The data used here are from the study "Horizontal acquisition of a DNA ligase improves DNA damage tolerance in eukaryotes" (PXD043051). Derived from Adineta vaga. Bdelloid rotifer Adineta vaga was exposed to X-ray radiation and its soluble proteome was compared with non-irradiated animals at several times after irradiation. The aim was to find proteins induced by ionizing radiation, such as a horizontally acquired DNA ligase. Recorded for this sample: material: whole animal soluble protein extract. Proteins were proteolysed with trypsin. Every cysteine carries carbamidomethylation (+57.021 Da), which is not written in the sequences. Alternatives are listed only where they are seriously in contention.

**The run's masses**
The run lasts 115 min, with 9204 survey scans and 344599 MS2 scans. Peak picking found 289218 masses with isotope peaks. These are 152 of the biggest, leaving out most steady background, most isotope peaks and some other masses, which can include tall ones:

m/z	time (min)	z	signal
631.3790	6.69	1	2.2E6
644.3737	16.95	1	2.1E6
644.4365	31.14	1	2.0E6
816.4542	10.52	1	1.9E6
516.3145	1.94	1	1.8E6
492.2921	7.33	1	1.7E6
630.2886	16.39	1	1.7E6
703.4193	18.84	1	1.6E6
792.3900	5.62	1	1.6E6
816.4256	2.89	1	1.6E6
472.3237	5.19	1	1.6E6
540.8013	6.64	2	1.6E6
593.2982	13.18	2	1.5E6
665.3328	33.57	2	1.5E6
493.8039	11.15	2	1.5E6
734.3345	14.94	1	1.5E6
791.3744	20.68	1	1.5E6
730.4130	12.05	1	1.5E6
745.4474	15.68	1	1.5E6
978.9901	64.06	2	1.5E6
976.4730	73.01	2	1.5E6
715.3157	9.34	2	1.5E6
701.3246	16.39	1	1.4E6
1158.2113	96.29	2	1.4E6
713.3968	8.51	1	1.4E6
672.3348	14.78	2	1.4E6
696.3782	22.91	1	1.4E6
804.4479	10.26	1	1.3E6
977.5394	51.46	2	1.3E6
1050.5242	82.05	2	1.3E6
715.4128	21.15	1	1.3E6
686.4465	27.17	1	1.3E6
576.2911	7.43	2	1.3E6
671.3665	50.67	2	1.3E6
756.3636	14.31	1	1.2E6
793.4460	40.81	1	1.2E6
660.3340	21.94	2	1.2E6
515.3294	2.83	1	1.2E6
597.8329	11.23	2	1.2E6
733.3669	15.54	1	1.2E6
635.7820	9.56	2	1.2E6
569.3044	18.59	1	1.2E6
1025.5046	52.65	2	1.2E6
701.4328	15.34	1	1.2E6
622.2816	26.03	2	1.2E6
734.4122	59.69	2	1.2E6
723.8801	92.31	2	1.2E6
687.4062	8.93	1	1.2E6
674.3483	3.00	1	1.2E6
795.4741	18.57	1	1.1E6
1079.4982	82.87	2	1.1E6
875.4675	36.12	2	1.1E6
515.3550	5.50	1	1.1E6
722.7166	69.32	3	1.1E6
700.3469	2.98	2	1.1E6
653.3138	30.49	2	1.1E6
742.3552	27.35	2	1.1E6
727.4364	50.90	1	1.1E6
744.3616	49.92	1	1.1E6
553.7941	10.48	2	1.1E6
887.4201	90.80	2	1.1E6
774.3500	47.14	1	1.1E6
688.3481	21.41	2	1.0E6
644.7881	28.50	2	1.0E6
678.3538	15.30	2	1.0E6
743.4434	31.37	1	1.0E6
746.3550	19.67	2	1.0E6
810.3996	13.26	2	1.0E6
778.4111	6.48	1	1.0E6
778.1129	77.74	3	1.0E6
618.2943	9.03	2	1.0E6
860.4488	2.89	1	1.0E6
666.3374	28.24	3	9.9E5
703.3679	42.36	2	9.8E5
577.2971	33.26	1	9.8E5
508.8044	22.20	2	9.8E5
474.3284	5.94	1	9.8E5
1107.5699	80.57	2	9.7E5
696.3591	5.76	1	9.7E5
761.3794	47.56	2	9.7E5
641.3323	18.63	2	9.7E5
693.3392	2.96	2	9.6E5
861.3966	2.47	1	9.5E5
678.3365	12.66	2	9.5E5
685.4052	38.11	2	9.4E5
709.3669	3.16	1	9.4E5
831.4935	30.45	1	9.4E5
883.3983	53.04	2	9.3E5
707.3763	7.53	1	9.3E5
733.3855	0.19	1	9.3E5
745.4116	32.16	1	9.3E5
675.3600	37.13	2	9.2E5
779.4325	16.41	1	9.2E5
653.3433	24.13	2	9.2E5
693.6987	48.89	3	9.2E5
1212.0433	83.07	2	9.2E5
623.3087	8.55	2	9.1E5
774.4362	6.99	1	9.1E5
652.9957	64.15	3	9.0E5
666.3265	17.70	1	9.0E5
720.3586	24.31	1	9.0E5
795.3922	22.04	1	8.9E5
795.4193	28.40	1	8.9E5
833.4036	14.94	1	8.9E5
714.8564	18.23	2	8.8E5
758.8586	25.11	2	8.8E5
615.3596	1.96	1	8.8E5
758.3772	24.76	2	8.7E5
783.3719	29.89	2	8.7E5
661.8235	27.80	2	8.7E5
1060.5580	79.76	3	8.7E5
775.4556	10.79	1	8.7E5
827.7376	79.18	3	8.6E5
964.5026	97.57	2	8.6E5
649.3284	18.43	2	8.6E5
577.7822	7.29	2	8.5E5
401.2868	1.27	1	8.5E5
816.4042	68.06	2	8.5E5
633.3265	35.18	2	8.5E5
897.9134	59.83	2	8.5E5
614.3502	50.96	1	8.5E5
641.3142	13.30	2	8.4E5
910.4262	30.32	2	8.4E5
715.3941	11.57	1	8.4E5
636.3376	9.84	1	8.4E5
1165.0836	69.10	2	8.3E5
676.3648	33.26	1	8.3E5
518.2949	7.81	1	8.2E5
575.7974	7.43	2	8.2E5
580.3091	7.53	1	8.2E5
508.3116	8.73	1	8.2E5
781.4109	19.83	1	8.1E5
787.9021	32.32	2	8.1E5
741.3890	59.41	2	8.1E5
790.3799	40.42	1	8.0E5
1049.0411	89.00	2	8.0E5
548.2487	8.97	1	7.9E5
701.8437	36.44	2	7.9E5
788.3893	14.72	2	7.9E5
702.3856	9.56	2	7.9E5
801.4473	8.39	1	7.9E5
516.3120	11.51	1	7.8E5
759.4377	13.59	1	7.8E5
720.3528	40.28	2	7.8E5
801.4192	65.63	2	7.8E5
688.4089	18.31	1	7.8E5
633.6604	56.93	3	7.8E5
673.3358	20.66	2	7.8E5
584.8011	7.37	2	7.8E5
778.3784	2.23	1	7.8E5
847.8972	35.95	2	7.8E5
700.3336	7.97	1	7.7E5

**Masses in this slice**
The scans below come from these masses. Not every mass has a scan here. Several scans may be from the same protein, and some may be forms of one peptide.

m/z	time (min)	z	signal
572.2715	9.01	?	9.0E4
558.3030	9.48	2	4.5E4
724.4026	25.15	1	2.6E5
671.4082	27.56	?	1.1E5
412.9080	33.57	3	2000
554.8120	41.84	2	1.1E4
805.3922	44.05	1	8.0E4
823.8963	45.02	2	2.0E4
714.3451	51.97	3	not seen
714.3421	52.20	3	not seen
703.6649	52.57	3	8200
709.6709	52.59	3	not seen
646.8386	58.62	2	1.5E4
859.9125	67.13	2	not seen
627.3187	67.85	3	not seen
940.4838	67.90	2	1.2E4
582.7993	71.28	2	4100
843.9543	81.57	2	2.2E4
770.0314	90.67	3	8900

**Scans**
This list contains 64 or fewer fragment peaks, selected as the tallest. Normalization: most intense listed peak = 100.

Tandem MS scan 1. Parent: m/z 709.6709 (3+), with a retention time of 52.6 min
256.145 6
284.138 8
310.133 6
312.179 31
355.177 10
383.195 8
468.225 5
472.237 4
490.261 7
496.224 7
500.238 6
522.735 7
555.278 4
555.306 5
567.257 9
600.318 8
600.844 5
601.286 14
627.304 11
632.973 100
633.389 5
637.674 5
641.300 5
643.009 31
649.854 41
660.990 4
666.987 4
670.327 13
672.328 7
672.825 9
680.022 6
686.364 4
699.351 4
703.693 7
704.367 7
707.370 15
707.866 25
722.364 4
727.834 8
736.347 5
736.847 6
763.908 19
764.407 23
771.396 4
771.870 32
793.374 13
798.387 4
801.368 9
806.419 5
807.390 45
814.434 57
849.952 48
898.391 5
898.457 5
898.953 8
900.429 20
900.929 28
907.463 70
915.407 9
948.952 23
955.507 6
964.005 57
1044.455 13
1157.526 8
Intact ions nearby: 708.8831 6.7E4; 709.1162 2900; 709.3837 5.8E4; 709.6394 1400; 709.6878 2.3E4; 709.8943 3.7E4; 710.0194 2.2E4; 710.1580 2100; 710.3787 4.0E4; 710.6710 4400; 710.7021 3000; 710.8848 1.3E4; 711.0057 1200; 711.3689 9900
ID: ETPWAAESVIQNMDKDHR 0.99
Interpreted peaks:
- y2, 312.179
- internal PWA, 355.177
- b4-H2O, 496.224
- y4, 555.306
- b5-H2O, 567.257
- y16^3, 632.973
- y5, 670.327
- y12-NH3^2, 727.834
- y12^2, 736.347
- y12^2 iso1, 736.847
- y13^2, 771.870
- y14-H2O^2, 798.387
- y6, 801.368
- y14^2, 807.390
- y7-NH3, 898.391
- y15^2, 900.429
- y15^2 iso1, 900.929
- y7, 915.407
- y16^2, 948.952

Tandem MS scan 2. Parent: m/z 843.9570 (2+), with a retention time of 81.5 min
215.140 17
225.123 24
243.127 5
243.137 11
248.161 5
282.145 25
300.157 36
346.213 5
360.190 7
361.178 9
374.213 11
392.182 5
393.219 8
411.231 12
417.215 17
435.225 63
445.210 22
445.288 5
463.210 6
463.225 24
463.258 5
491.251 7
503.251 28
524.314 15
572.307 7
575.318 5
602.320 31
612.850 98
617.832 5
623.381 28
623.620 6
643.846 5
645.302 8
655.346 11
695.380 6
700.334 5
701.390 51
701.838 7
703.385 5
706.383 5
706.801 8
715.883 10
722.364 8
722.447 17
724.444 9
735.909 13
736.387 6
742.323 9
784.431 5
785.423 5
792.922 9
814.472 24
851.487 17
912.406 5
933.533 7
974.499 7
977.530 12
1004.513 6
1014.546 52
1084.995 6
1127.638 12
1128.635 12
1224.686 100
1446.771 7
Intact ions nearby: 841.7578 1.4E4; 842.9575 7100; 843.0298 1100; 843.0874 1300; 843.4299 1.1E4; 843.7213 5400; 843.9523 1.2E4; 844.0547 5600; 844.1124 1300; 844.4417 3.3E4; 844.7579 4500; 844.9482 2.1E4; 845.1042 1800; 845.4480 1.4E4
ID: unidentified

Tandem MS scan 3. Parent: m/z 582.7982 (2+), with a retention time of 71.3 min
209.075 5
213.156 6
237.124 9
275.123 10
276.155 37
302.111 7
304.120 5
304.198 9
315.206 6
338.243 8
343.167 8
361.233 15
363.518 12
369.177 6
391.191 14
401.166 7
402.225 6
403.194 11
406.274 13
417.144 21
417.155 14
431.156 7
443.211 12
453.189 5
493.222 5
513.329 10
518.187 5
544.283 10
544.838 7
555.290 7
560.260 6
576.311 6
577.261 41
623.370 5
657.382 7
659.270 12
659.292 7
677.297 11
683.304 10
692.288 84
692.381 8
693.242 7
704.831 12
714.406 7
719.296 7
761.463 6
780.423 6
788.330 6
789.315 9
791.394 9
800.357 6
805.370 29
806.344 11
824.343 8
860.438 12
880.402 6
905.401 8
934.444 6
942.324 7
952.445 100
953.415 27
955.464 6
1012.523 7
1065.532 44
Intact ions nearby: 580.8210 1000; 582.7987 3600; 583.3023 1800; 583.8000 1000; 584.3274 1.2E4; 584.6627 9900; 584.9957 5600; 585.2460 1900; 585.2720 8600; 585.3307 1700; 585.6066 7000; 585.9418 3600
ID: VIFLDWDEK 0.90
Interpreted peaks:
- b2, 213.156
- y2, 276.155
- internal DW, 302.111
- y6^2, 403.194
- internal DWD, 417.144
- internal WDE, 431.156
- y4, 577.261
- y5, 692.288
- y6, 805.370
- y7-H2O, 934.444
- y7, 952.445
- y8, 1065.532

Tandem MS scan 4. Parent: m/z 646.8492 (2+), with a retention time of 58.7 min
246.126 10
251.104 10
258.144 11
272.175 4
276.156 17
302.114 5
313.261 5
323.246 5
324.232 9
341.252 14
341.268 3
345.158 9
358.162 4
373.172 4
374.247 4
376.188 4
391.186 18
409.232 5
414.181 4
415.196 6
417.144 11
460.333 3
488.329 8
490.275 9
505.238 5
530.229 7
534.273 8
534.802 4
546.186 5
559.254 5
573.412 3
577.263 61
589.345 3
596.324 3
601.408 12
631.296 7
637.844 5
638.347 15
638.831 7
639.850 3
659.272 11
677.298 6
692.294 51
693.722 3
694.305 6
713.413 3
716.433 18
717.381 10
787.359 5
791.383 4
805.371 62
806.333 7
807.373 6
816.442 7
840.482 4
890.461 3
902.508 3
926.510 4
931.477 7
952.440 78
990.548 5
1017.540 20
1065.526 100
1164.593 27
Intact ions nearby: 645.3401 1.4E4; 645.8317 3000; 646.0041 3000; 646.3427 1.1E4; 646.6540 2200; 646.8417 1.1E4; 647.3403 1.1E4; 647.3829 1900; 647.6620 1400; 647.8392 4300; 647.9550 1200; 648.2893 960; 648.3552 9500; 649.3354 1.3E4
Relative to scan 3, this peptide measures about 128.10 Da heavier. Recurring here: that scan's y2, y4, y5, y6, y7 and y8. Moved by the same mass: that scan's b2 to 341.252 (b3 here).
ID: KVIFLDWDEK 0.99
Interpreted peaks:
- y2-H2O, 258.144
- y2, 276.156
- internal DW, 302.114
- a3, 313.261
- b3-H2O, 323.246
- b3-NH3, 324.232
- b3, 341.252
- y3-H2O, 373.172
- internal FLD, 376.188
- y3, 391.186
- internal LDW, 415.196
- internal DWD, 417.144
- b4, 488.329
- internal DWDE, 546.186
- y4-H2O, 559.254
- a5, 573.412
- y4, 577.263
- b5, 601.408
- precursor-H2O^2, 637.844
- y5, 692.294
- b6, 716.433
- y6-H2O, 787.359
- y6, 805.371
- b7, 902.508
- y7, 952.440
- b8, 1017.540
- y8, 1065.526
- y9, 1164.593

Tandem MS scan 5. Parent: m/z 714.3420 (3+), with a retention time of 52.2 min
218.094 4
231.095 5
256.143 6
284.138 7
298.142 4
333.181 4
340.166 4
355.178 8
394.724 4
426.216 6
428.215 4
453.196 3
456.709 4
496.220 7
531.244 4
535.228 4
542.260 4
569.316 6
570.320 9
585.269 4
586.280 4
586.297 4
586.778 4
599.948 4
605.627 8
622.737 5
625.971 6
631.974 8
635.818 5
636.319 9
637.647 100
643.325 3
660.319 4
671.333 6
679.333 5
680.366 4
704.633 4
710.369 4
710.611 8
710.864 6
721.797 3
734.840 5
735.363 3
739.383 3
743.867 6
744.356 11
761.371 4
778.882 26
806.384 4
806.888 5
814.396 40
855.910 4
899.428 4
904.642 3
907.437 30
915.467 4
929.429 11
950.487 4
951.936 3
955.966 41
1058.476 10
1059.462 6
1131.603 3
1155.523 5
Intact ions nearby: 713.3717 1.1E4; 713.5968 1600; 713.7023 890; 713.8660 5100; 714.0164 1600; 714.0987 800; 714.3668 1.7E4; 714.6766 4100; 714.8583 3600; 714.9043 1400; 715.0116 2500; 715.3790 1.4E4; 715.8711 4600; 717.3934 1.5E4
ID: ETPWAAESVIQNMDKD[Methyl]HR 0.30; or ETPWAAESVIQNMDK[Methyl]DHR 0.05
Localization is not certain.
Interpreted peaks (best match):
- b2, 231.095
- internal PWA, 355.178
- internal PWAA, 426.216
- y7-NH3^2, 456.709
- b4-H2O, 496.220
- y4, 569.316
- b5, 585.269
- y16^3, 637.647
- y17^3, 671.333
- y12-NH3^2, 734.840
- y13^2, 778.882
- y14^2, 814.396
- y15^2, 907.437
- y7, 929.429
- y16^2, 955.966

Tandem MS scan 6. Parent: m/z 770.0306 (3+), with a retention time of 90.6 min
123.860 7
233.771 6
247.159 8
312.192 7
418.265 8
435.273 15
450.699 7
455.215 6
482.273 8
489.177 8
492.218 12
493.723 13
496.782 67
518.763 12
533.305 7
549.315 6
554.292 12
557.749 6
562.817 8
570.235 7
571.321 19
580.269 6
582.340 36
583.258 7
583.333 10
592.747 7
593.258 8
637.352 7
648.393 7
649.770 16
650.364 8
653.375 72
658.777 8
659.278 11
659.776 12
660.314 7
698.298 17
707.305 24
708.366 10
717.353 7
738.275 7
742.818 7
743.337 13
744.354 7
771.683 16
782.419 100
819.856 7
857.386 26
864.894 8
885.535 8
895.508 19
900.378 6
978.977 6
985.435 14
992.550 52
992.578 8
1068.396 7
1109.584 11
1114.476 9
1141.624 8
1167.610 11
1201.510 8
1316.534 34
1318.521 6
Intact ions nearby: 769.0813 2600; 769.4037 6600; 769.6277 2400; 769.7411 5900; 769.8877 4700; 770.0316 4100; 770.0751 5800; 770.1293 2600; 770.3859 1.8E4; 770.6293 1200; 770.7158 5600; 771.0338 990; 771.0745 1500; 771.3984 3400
ID: DVLDHYNQESDPIEAFLFR 0.99
Interpreted peaks:
- y3, 435.273
- internal DPIE, 455.215
- y8^2, 496.782
- y9^2, 554.292
- b9^2, 557.749
- b5, 580.269
- y4, 582.340
- b10-NH3^2, 592.747
- b11-H2O^2, 649.770
- y5, 653.375
- b11^2, 658.777
- b11^2 iso1, 659.278
- b11^2 iso2, 659.776
- b12-H2O^2, 698.298
- b12^2, 707.305
- y12-H2O^2, 717.353
- b6, 743.337
- y6, 782.419
- b14-NH3^2, 819.856
- b7, 857.386
- y7, 895.508
- b8, 985.435
- y8, 992.550
- b9, 1114.476
- b10, 1201.510
- b11, 1316.534

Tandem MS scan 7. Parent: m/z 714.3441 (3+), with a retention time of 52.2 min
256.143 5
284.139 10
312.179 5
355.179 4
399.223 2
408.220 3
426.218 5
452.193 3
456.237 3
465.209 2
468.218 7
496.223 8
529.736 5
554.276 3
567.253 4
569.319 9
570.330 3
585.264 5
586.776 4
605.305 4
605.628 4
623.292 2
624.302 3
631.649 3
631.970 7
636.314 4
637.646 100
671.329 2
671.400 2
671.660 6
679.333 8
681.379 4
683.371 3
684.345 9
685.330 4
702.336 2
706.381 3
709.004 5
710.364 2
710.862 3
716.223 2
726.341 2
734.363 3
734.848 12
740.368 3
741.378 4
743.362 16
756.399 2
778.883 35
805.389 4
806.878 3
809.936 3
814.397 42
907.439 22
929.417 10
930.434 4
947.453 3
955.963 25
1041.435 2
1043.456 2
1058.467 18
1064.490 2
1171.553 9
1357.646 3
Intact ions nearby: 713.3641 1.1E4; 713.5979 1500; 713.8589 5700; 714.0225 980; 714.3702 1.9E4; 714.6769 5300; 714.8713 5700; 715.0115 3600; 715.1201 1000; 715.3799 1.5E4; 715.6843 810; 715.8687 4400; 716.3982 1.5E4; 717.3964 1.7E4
ID: unknown

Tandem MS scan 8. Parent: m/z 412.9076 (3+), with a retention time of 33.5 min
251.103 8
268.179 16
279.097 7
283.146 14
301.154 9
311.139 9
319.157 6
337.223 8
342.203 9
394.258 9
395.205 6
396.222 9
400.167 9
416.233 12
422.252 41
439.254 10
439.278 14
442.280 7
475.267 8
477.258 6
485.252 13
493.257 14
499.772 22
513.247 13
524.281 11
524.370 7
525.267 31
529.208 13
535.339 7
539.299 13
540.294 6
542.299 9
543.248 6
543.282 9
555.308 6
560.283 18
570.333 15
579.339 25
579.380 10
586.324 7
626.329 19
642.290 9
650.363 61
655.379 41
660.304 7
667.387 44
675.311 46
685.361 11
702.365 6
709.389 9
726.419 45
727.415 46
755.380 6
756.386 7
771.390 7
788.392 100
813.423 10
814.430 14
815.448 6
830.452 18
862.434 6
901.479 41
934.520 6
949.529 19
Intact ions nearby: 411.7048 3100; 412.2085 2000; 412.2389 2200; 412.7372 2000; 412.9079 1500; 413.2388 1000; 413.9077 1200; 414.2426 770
ID: KRPGLDYFIK 0.60
Interpreted peaks:
- b2-NH3, 268.179
- b4-NH3, 422.252
- b4, 439.278
- b5-NH3, 535.339
- y4, 570.333
- b6-NH3, 650.363
- b6, 667.387
- y5, 685.361
- b7-NH3, 813.423
- b7, 830.452
- y8-H2O, 934.520

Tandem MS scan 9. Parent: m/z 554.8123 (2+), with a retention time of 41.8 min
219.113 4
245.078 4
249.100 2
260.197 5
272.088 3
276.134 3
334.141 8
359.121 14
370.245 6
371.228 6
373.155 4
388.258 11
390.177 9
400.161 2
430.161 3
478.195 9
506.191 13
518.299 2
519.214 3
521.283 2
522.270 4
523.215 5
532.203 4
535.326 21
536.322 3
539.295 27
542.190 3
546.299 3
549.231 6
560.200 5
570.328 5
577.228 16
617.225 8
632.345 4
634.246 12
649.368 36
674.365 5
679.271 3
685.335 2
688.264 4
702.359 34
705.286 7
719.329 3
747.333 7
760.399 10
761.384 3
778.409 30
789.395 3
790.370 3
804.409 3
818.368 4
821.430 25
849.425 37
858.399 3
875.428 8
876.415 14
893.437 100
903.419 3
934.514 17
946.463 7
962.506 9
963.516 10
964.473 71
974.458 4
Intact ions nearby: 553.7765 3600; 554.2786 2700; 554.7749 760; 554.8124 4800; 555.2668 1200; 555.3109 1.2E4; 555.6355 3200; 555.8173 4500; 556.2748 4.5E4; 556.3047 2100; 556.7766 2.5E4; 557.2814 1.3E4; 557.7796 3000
ID: RPGLDYFIK 0.95
Interpreted peaks:
- y2, 260.197
- b5-H2O, 521.283
- b5-NH3, 522.270
- b5, 539.295
- precursor-NH3^2, 546.299
- y4, 570.328
- a6, 674.365
- b6-NH3, 685.335
- b6, 702.359
- a7, 821.430
- b7, 849.425
- y8-H2O, 934.514
- b8, 962.506
- b8 iso1, 963.516

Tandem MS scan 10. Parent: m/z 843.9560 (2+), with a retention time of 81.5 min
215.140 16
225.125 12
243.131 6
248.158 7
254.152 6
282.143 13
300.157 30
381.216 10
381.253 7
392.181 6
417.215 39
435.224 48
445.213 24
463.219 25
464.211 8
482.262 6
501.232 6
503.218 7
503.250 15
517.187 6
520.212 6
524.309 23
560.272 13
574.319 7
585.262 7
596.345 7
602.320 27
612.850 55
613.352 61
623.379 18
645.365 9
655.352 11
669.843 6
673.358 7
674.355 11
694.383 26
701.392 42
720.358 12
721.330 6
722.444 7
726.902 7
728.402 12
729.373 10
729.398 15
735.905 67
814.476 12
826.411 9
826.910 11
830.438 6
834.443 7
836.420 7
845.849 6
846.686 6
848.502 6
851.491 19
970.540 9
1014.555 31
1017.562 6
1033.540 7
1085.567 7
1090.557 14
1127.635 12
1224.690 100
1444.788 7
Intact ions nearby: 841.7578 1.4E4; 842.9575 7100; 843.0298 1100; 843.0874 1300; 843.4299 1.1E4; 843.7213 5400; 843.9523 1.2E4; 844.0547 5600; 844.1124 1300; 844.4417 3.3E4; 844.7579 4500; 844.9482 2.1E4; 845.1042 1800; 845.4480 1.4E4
ID: unassigned

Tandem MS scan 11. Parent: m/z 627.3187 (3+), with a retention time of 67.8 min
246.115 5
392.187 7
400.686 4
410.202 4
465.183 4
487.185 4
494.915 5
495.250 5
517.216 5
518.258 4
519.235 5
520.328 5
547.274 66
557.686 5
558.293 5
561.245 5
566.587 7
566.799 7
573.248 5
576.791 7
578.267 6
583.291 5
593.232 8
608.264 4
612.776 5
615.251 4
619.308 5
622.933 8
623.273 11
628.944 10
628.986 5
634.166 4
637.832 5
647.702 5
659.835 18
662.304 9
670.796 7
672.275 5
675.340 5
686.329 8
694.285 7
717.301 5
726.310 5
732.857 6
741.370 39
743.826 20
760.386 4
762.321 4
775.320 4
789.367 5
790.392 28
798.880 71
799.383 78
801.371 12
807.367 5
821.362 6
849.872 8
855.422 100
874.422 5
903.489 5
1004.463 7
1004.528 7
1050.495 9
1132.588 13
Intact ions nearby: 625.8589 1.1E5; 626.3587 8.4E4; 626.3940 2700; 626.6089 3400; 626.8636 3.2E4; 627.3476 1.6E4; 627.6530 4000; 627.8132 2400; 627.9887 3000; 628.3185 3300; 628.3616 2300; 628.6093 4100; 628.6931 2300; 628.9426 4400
ID: GIIDYWQTIKDPTSDK 0.99
Interpreted peaks:
- y5, 547.274
- y10-NH3^2, 558.293
- y10^2, 566.799
- internal DYWQ, 593.232
- y11^2, 659.835
- y6, 662.304
- y12-NH3^2, 732.857
- y12^2, 741.370
- y7, 790.392
- y13^2, 798.880
- y13^2 iso1, 799.383
- y14^2, 855.422
- y8, 903.489
- y9, 1004.528
- y10, 1132.588

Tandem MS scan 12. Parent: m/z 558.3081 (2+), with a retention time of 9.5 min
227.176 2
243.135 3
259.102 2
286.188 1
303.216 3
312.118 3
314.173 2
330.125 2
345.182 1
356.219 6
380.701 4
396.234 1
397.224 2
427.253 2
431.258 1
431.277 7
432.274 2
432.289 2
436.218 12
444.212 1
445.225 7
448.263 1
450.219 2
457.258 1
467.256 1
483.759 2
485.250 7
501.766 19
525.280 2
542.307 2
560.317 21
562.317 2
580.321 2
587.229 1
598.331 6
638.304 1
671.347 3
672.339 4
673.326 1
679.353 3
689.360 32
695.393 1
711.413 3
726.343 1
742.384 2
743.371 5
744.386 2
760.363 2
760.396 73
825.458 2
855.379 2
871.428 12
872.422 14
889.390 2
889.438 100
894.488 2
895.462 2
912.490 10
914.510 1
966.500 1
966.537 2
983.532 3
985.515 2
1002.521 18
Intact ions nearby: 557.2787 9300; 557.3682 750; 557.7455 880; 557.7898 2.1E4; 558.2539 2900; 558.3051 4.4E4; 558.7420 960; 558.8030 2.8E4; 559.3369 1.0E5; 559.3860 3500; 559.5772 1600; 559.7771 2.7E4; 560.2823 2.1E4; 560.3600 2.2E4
ID: LLEAEEQKR 0.99
Interpreted peaks:
- b2, 227.176
- internal LE, 243.135
- y2-NH3, 286.188
- y2, 303.216
- internal LEA, 314.173
- y5^2, 345.182
- b3, 356.219
- y6^2, 380.701
- b4, 427.253
- y3, 431.277
- y7-H2O^2, 436.218
- y7^2, 445.225
- y8^2, 501.766
- y4-H2O, 542.307
- y4, 560.317
- y5-H2O, 671.347
- y5-NH3, 672.339
- y5, 689.360
- y6-H2O, 742.384
- y6-NH3, 743.371
- y6, 760.396
- y7-H2O, 871.428
- y7-NH3, 872.422
- y7, 889.438
- y8, 1002.521

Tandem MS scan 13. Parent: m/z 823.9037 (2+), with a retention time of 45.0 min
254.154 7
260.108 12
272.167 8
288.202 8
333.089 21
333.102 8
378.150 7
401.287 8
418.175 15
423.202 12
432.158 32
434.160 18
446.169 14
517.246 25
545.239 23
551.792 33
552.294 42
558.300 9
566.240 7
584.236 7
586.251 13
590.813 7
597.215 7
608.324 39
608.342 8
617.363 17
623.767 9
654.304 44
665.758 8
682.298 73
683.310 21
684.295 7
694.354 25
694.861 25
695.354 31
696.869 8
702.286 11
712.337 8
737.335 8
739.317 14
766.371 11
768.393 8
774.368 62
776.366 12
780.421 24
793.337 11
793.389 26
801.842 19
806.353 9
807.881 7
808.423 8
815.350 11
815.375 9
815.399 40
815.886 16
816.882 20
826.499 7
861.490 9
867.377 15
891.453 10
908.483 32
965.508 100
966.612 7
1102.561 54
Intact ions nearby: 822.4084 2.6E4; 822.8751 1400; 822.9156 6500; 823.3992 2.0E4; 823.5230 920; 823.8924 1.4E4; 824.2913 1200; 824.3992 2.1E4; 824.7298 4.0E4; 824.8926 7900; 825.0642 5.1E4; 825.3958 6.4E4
ID: ICGDVHGQYTDLLR 0.75
Interpreted peaks:
- y2, 288.202
- internal CGD, 333.089
- y3, 401.287
- a4, 418.175
- b4, 446.169
- a5, 517.246
- b5, 545.239
- y9^2, 551.792
- y9^2 iso1, 552.294
- b10^2, 566.240
- y5, 617.363
- b11^2, 623.767
- a6, 654.304
- b6, 682.298
- b7, 739.317
- y6, 780.421
- b8, 867.377
- y7-NH3, 891.453
- y7, 908.483
- y8, 965.508
- y9, 1102.561

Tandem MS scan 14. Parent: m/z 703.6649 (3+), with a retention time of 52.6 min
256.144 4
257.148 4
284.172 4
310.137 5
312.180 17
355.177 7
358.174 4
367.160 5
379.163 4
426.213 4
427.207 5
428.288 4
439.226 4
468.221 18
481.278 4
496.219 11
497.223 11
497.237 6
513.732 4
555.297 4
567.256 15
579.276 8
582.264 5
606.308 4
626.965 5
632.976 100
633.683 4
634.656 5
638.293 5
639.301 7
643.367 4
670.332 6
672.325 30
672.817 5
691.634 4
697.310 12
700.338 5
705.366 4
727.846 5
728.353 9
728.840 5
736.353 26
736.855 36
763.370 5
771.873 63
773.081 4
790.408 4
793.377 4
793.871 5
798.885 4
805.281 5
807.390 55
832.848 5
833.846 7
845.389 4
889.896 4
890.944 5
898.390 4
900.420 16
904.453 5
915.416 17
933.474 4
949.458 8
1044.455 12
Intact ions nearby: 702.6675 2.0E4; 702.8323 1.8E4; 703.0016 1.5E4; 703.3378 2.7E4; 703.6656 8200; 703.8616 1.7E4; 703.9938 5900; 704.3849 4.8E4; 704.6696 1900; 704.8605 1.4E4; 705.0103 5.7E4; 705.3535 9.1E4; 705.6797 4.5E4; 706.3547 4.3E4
Compared with scan 1, this peptide measures about 18.02 Da lighter. Shared peaks include that scan's y4, y5, y7, y12^2, y13^2, y14^2, y15^2 and y16^3.
ID: [Glu->pyro-Glu]-ETPWAAESVIQNMDKDHR 0.70
Interpreted peaks:
- b3, 310.137
- y2, 312.180
- internal PWA, 355.177
- internal PWAA, 426.213
- y3, 427.207
- b4, 496.219
- y8-NH3^2, 513.732
- y4, 555.297
- b5, 567.256
- y16^3, 632.976
- b6, 638.293
- y5, 670.332
- y12-NH3^2, 727.846
- y12^2, 736.353
- y12^2 iso1, 736.855
- y13-NH3^2, 763.370
- y13^2, 771.873
- y14-NH3^2, 798.885
- y14^2, 807.390
- y7-NH3, 898.390
- y15^2, 900.420
- y7, 915.416

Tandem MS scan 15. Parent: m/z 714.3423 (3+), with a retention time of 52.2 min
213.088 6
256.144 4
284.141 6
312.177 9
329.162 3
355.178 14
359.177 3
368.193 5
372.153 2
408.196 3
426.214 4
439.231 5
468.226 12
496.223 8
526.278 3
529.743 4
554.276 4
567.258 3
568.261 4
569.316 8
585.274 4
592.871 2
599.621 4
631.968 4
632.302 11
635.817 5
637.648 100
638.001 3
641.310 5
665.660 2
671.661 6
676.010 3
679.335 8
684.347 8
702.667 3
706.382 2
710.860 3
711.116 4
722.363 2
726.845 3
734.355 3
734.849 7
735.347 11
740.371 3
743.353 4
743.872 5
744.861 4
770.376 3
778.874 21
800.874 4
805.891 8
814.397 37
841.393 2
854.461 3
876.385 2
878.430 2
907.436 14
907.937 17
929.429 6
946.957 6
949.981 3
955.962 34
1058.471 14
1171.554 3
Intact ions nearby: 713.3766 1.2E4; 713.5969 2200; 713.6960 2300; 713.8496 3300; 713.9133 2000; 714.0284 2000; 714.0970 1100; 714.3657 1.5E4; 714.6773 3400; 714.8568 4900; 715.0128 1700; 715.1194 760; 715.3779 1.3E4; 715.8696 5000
ID: no peptide assigned

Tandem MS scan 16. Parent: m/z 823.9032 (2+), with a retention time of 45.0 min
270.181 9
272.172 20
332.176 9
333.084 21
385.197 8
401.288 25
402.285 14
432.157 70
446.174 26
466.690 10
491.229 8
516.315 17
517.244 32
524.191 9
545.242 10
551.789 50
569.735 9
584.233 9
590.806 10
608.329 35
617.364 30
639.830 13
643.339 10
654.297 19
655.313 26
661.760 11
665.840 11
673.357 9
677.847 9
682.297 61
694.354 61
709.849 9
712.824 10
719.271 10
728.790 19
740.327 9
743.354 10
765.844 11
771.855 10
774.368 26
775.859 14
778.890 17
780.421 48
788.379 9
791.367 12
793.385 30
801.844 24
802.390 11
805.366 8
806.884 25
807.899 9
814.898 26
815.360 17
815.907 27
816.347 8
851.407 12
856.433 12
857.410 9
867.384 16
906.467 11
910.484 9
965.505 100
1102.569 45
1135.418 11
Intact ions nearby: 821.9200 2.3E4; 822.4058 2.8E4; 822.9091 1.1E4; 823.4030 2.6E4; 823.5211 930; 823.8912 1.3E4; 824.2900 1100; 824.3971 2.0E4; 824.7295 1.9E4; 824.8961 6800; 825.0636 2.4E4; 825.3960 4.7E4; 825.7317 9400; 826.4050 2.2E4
ID: ICGDVHGQYTDLLR 0.75
Interpreted peaks:
- y3, 401.288
- internal CGDV, 432.157
- b4, 446.174
- y4, 516.315
- a5, 517.244
- b5, 545.242
- y9^2, 551.789
- y5, 617.364
- b6, 682.297
- y6, 780.421
- precursor-H2O^2, 814.898
- b8, 867.384
- y8, 965.505
- y9, 1102.569

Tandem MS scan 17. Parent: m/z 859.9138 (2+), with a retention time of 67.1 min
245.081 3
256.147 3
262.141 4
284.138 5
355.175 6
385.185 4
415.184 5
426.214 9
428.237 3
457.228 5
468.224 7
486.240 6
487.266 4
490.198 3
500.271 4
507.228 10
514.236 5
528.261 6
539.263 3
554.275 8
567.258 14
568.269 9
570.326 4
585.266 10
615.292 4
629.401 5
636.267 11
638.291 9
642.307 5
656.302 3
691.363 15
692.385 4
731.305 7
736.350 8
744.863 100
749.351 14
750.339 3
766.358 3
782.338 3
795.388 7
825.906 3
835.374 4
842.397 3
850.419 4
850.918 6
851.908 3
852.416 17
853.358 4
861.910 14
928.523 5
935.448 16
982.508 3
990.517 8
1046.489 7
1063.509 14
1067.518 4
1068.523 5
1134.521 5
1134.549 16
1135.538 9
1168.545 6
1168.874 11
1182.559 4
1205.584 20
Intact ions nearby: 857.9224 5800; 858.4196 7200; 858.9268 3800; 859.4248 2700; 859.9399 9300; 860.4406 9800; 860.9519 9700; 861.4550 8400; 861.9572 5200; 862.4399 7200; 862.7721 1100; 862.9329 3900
Against scan 1, the neutral mass is about 408.18 Da lighter. Moved by the same mass, divided by the ion's charge: scan 1's y5 to 262.141 (y2 here), y7 to 507.228 (y4 here), y16^2 to 744.863 (y13^2 here).
ID: ETPWAAESVIQNMDK 0.90
Interpreted peaks:
- internal PW-CO, 256.147
- y2, 262.141
- internal PW, 284.138
- internal PWA, 355.175
- internal PWAA, 426.214
- y4-NH3, 490.198
- y4, 507.228
- b4, 514.236
- b5-H2O, 567.258
- b5, 585.266
- b6-H2O, 638.291
- b6, 656.302
- y13-NH3^2, 736.350
- y13^2, 744.863
- y14^2, 795.388
- y9-NH3, 1046.489
- y9, 1063.509
- y10, 1134.549
- y11, 1205.584

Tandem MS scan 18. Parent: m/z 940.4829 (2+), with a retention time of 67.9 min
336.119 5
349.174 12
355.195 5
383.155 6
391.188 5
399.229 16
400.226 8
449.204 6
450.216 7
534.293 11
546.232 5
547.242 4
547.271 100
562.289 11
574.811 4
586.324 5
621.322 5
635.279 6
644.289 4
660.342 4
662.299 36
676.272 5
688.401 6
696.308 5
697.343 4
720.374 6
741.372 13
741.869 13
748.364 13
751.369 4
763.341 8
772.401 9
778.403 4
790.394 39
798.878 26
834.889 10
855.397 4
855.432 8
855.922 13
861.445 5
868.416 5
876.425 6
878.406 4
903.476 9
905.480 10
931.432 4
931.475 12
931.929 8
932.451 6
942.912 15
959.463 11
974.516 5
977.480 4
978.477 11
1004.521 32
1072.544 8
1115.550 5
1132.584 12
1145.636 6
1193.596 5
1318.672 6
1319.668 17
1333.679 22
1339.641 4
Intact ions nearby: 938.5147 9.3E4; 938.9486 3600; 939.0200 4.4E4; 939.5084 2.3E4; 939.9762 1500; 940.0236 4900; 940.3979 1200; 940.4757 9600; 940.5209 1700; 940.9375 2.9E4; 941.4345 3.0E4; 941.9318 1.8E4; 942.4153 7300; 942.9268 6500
Same neutral mass as scan 11, at another charge and at about the same time. Recurring here: scan 11's y6, y7, y8, y9, y10, y12^2, y13^2 and y14^2.
ID: GIIDYWQTIKDPTSDK 0.99
Interpreted peaks:
- y3, 349.174
- b4, 399.229
- y4, 450.216
- a5, 534.293
- y5, 547.271
- b5, 562.289
- y6-H2O, 644.289
- y6, 662.299
- a6, 720.374
- y12^2, 741.372
- y12^2 iso1, 741.869
- b6, 748.364
- y7, 790.394
- y13^2, 798.878
- y14^2, 855.432
- b7, 876.425
- y8, 903.476
- precursor-H2O^2, 931.475
- b8-H2O, 959.463
- b8, 977.480
- y9, 1004.521
- b9-H2O, 1072.544
- y10-NH3, 1115.550
- y10, 1132.584
- y11, 1318.672
- b11, 1333.679

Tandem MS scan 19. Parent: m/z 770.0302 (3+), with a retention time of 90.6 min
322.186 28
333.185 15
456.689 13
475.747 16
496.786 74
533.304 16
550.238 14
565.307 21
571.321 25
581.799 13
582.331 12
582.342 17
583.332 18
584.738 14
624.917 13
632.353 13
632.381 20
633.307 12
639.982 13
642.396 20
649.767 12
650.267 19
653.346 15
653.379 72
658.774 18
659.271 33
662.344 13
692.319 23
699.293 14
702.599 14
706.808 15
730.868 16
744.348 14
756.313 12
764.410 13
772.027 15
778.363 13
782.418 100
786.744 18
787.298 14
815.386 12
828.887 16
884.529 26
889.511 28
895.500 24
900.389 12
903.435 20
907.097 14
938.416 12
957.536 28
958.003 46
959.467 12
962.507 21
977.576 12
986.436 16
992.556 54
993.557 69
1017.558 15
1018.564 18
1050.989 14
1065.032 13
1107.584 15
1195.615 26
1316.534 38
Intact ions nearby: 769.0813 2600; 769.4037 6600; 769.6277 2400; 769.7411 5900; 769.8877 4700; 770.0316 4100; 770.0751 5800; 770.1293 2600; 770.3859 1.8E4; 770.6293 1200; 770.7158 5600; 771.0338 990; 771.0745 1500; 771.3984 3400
Same precursor as scan 6 and at about the same time. The peaks in common include that scan's b11, b11^2, y4, y5, y6, y7, y8 and y8^2.
ID: DVLDHYNQESDPIEAFLFR 0.90
Interpreted peaks:
- y2, 322.186
- y8^2, 496.786
- y4-NH3, 565.307
- y4, 582.342
- b11-H2O^2, 649.767
- b11-NH3^2, 650.267
- y5, 653.379
- b11^2, 658.774
- y11^2, 662.344
- y6-H2O, 764.410
- y6, 782.418
- y7, 895.500
- y8, 992.556
- y9, 1107.584
- b11, 1316.534

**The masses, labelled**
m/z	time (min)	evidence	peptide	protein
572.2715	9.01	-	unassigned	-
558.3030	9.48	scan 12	LLEAEEQKR	Mitochondrial import inner membrane translocase subunit TIM50 (A0A814L2G5)
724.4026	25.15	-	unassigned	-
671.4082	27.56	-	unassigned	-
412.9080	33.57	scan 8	KRPGLDYFIK (uncertain)	Mitochondrial import inner membrane translocase subunit TIM50 (A0A814L2G5), if the peptide is right
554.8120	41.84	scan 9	RPGLDYFIK	Mitochondrial import inner membrane translocase subunit TIM50 (A0A814L2G5)
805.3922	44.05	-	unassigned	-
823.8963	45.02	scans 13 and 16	ICGDVHGQYTDLLR (uncertain)	-
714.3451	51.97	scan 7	unassigned	-
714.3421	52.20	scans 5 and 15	ETPWAAESVIQNMDKD[Methyl]HR (only a guess)	Mitochondrial import inner membrane translocase subunit TIM50 (A0A814L2G5), if the peptide is right
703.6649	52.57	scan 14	[Glu->pyro-Glu]-ETPWAAESVIQNMDKDHR (uncertain)	Mitochondrial import inner membrane translocase subunit TIM50 (A0A814L2G5), if the peptide is right
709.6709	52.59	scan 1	ETPWAAESVIQNMDKDHR	Mitochondrial import inner membrane translocase subunit TIM50 (A0A814L2G5)
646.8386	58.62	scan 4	KVIFLDWDEK	Mitochondrial import inner membrane translocase subunit TIM50 (A0A814L2G5)
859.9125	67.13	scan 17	ETPWAAESVIQNMDK	Mitochondrial import inner membrane translocase subunit TIM50 (A0A814L2G5)
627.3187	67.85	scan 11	GIIDYWQTIKDPTSDK	Mitochondrial import inner membrane translocase subunit TIM50 (A0A814L2G5)
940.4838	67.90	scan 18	GIIDYWQTIKDPTSDK	Mitochondrial import inner membrane translocase subunit TIM50 (A0A814L2G5)
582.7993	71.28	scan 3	VIFLDWDEK	Mitochondrial import inner membrane translocase subunit TIM50 (A0A814L2G5)
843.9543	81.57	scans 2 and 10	unassigned	-
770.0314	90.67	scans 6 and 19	DVLDHYNQESDPIEAFLFR	Mitochondrial import inner membrane translocase subunit TIM50 (A0A814L2G5)

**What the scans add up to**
- Scans 1, 3, 4, 6, 9, 11, 12, 17, 18 and 19: 8 peptides of Mitochondrial import inner membrane translocase subunit TIM50 (XAT740_LOCUS16197, A0A814L2G5, Adineta ricciae). These scans cover residues 153-168, 208-216, 231-248, 278-287, 332-350 and 354-362 of its 384 residues. Scans 5, 8 and 14 may belong here too.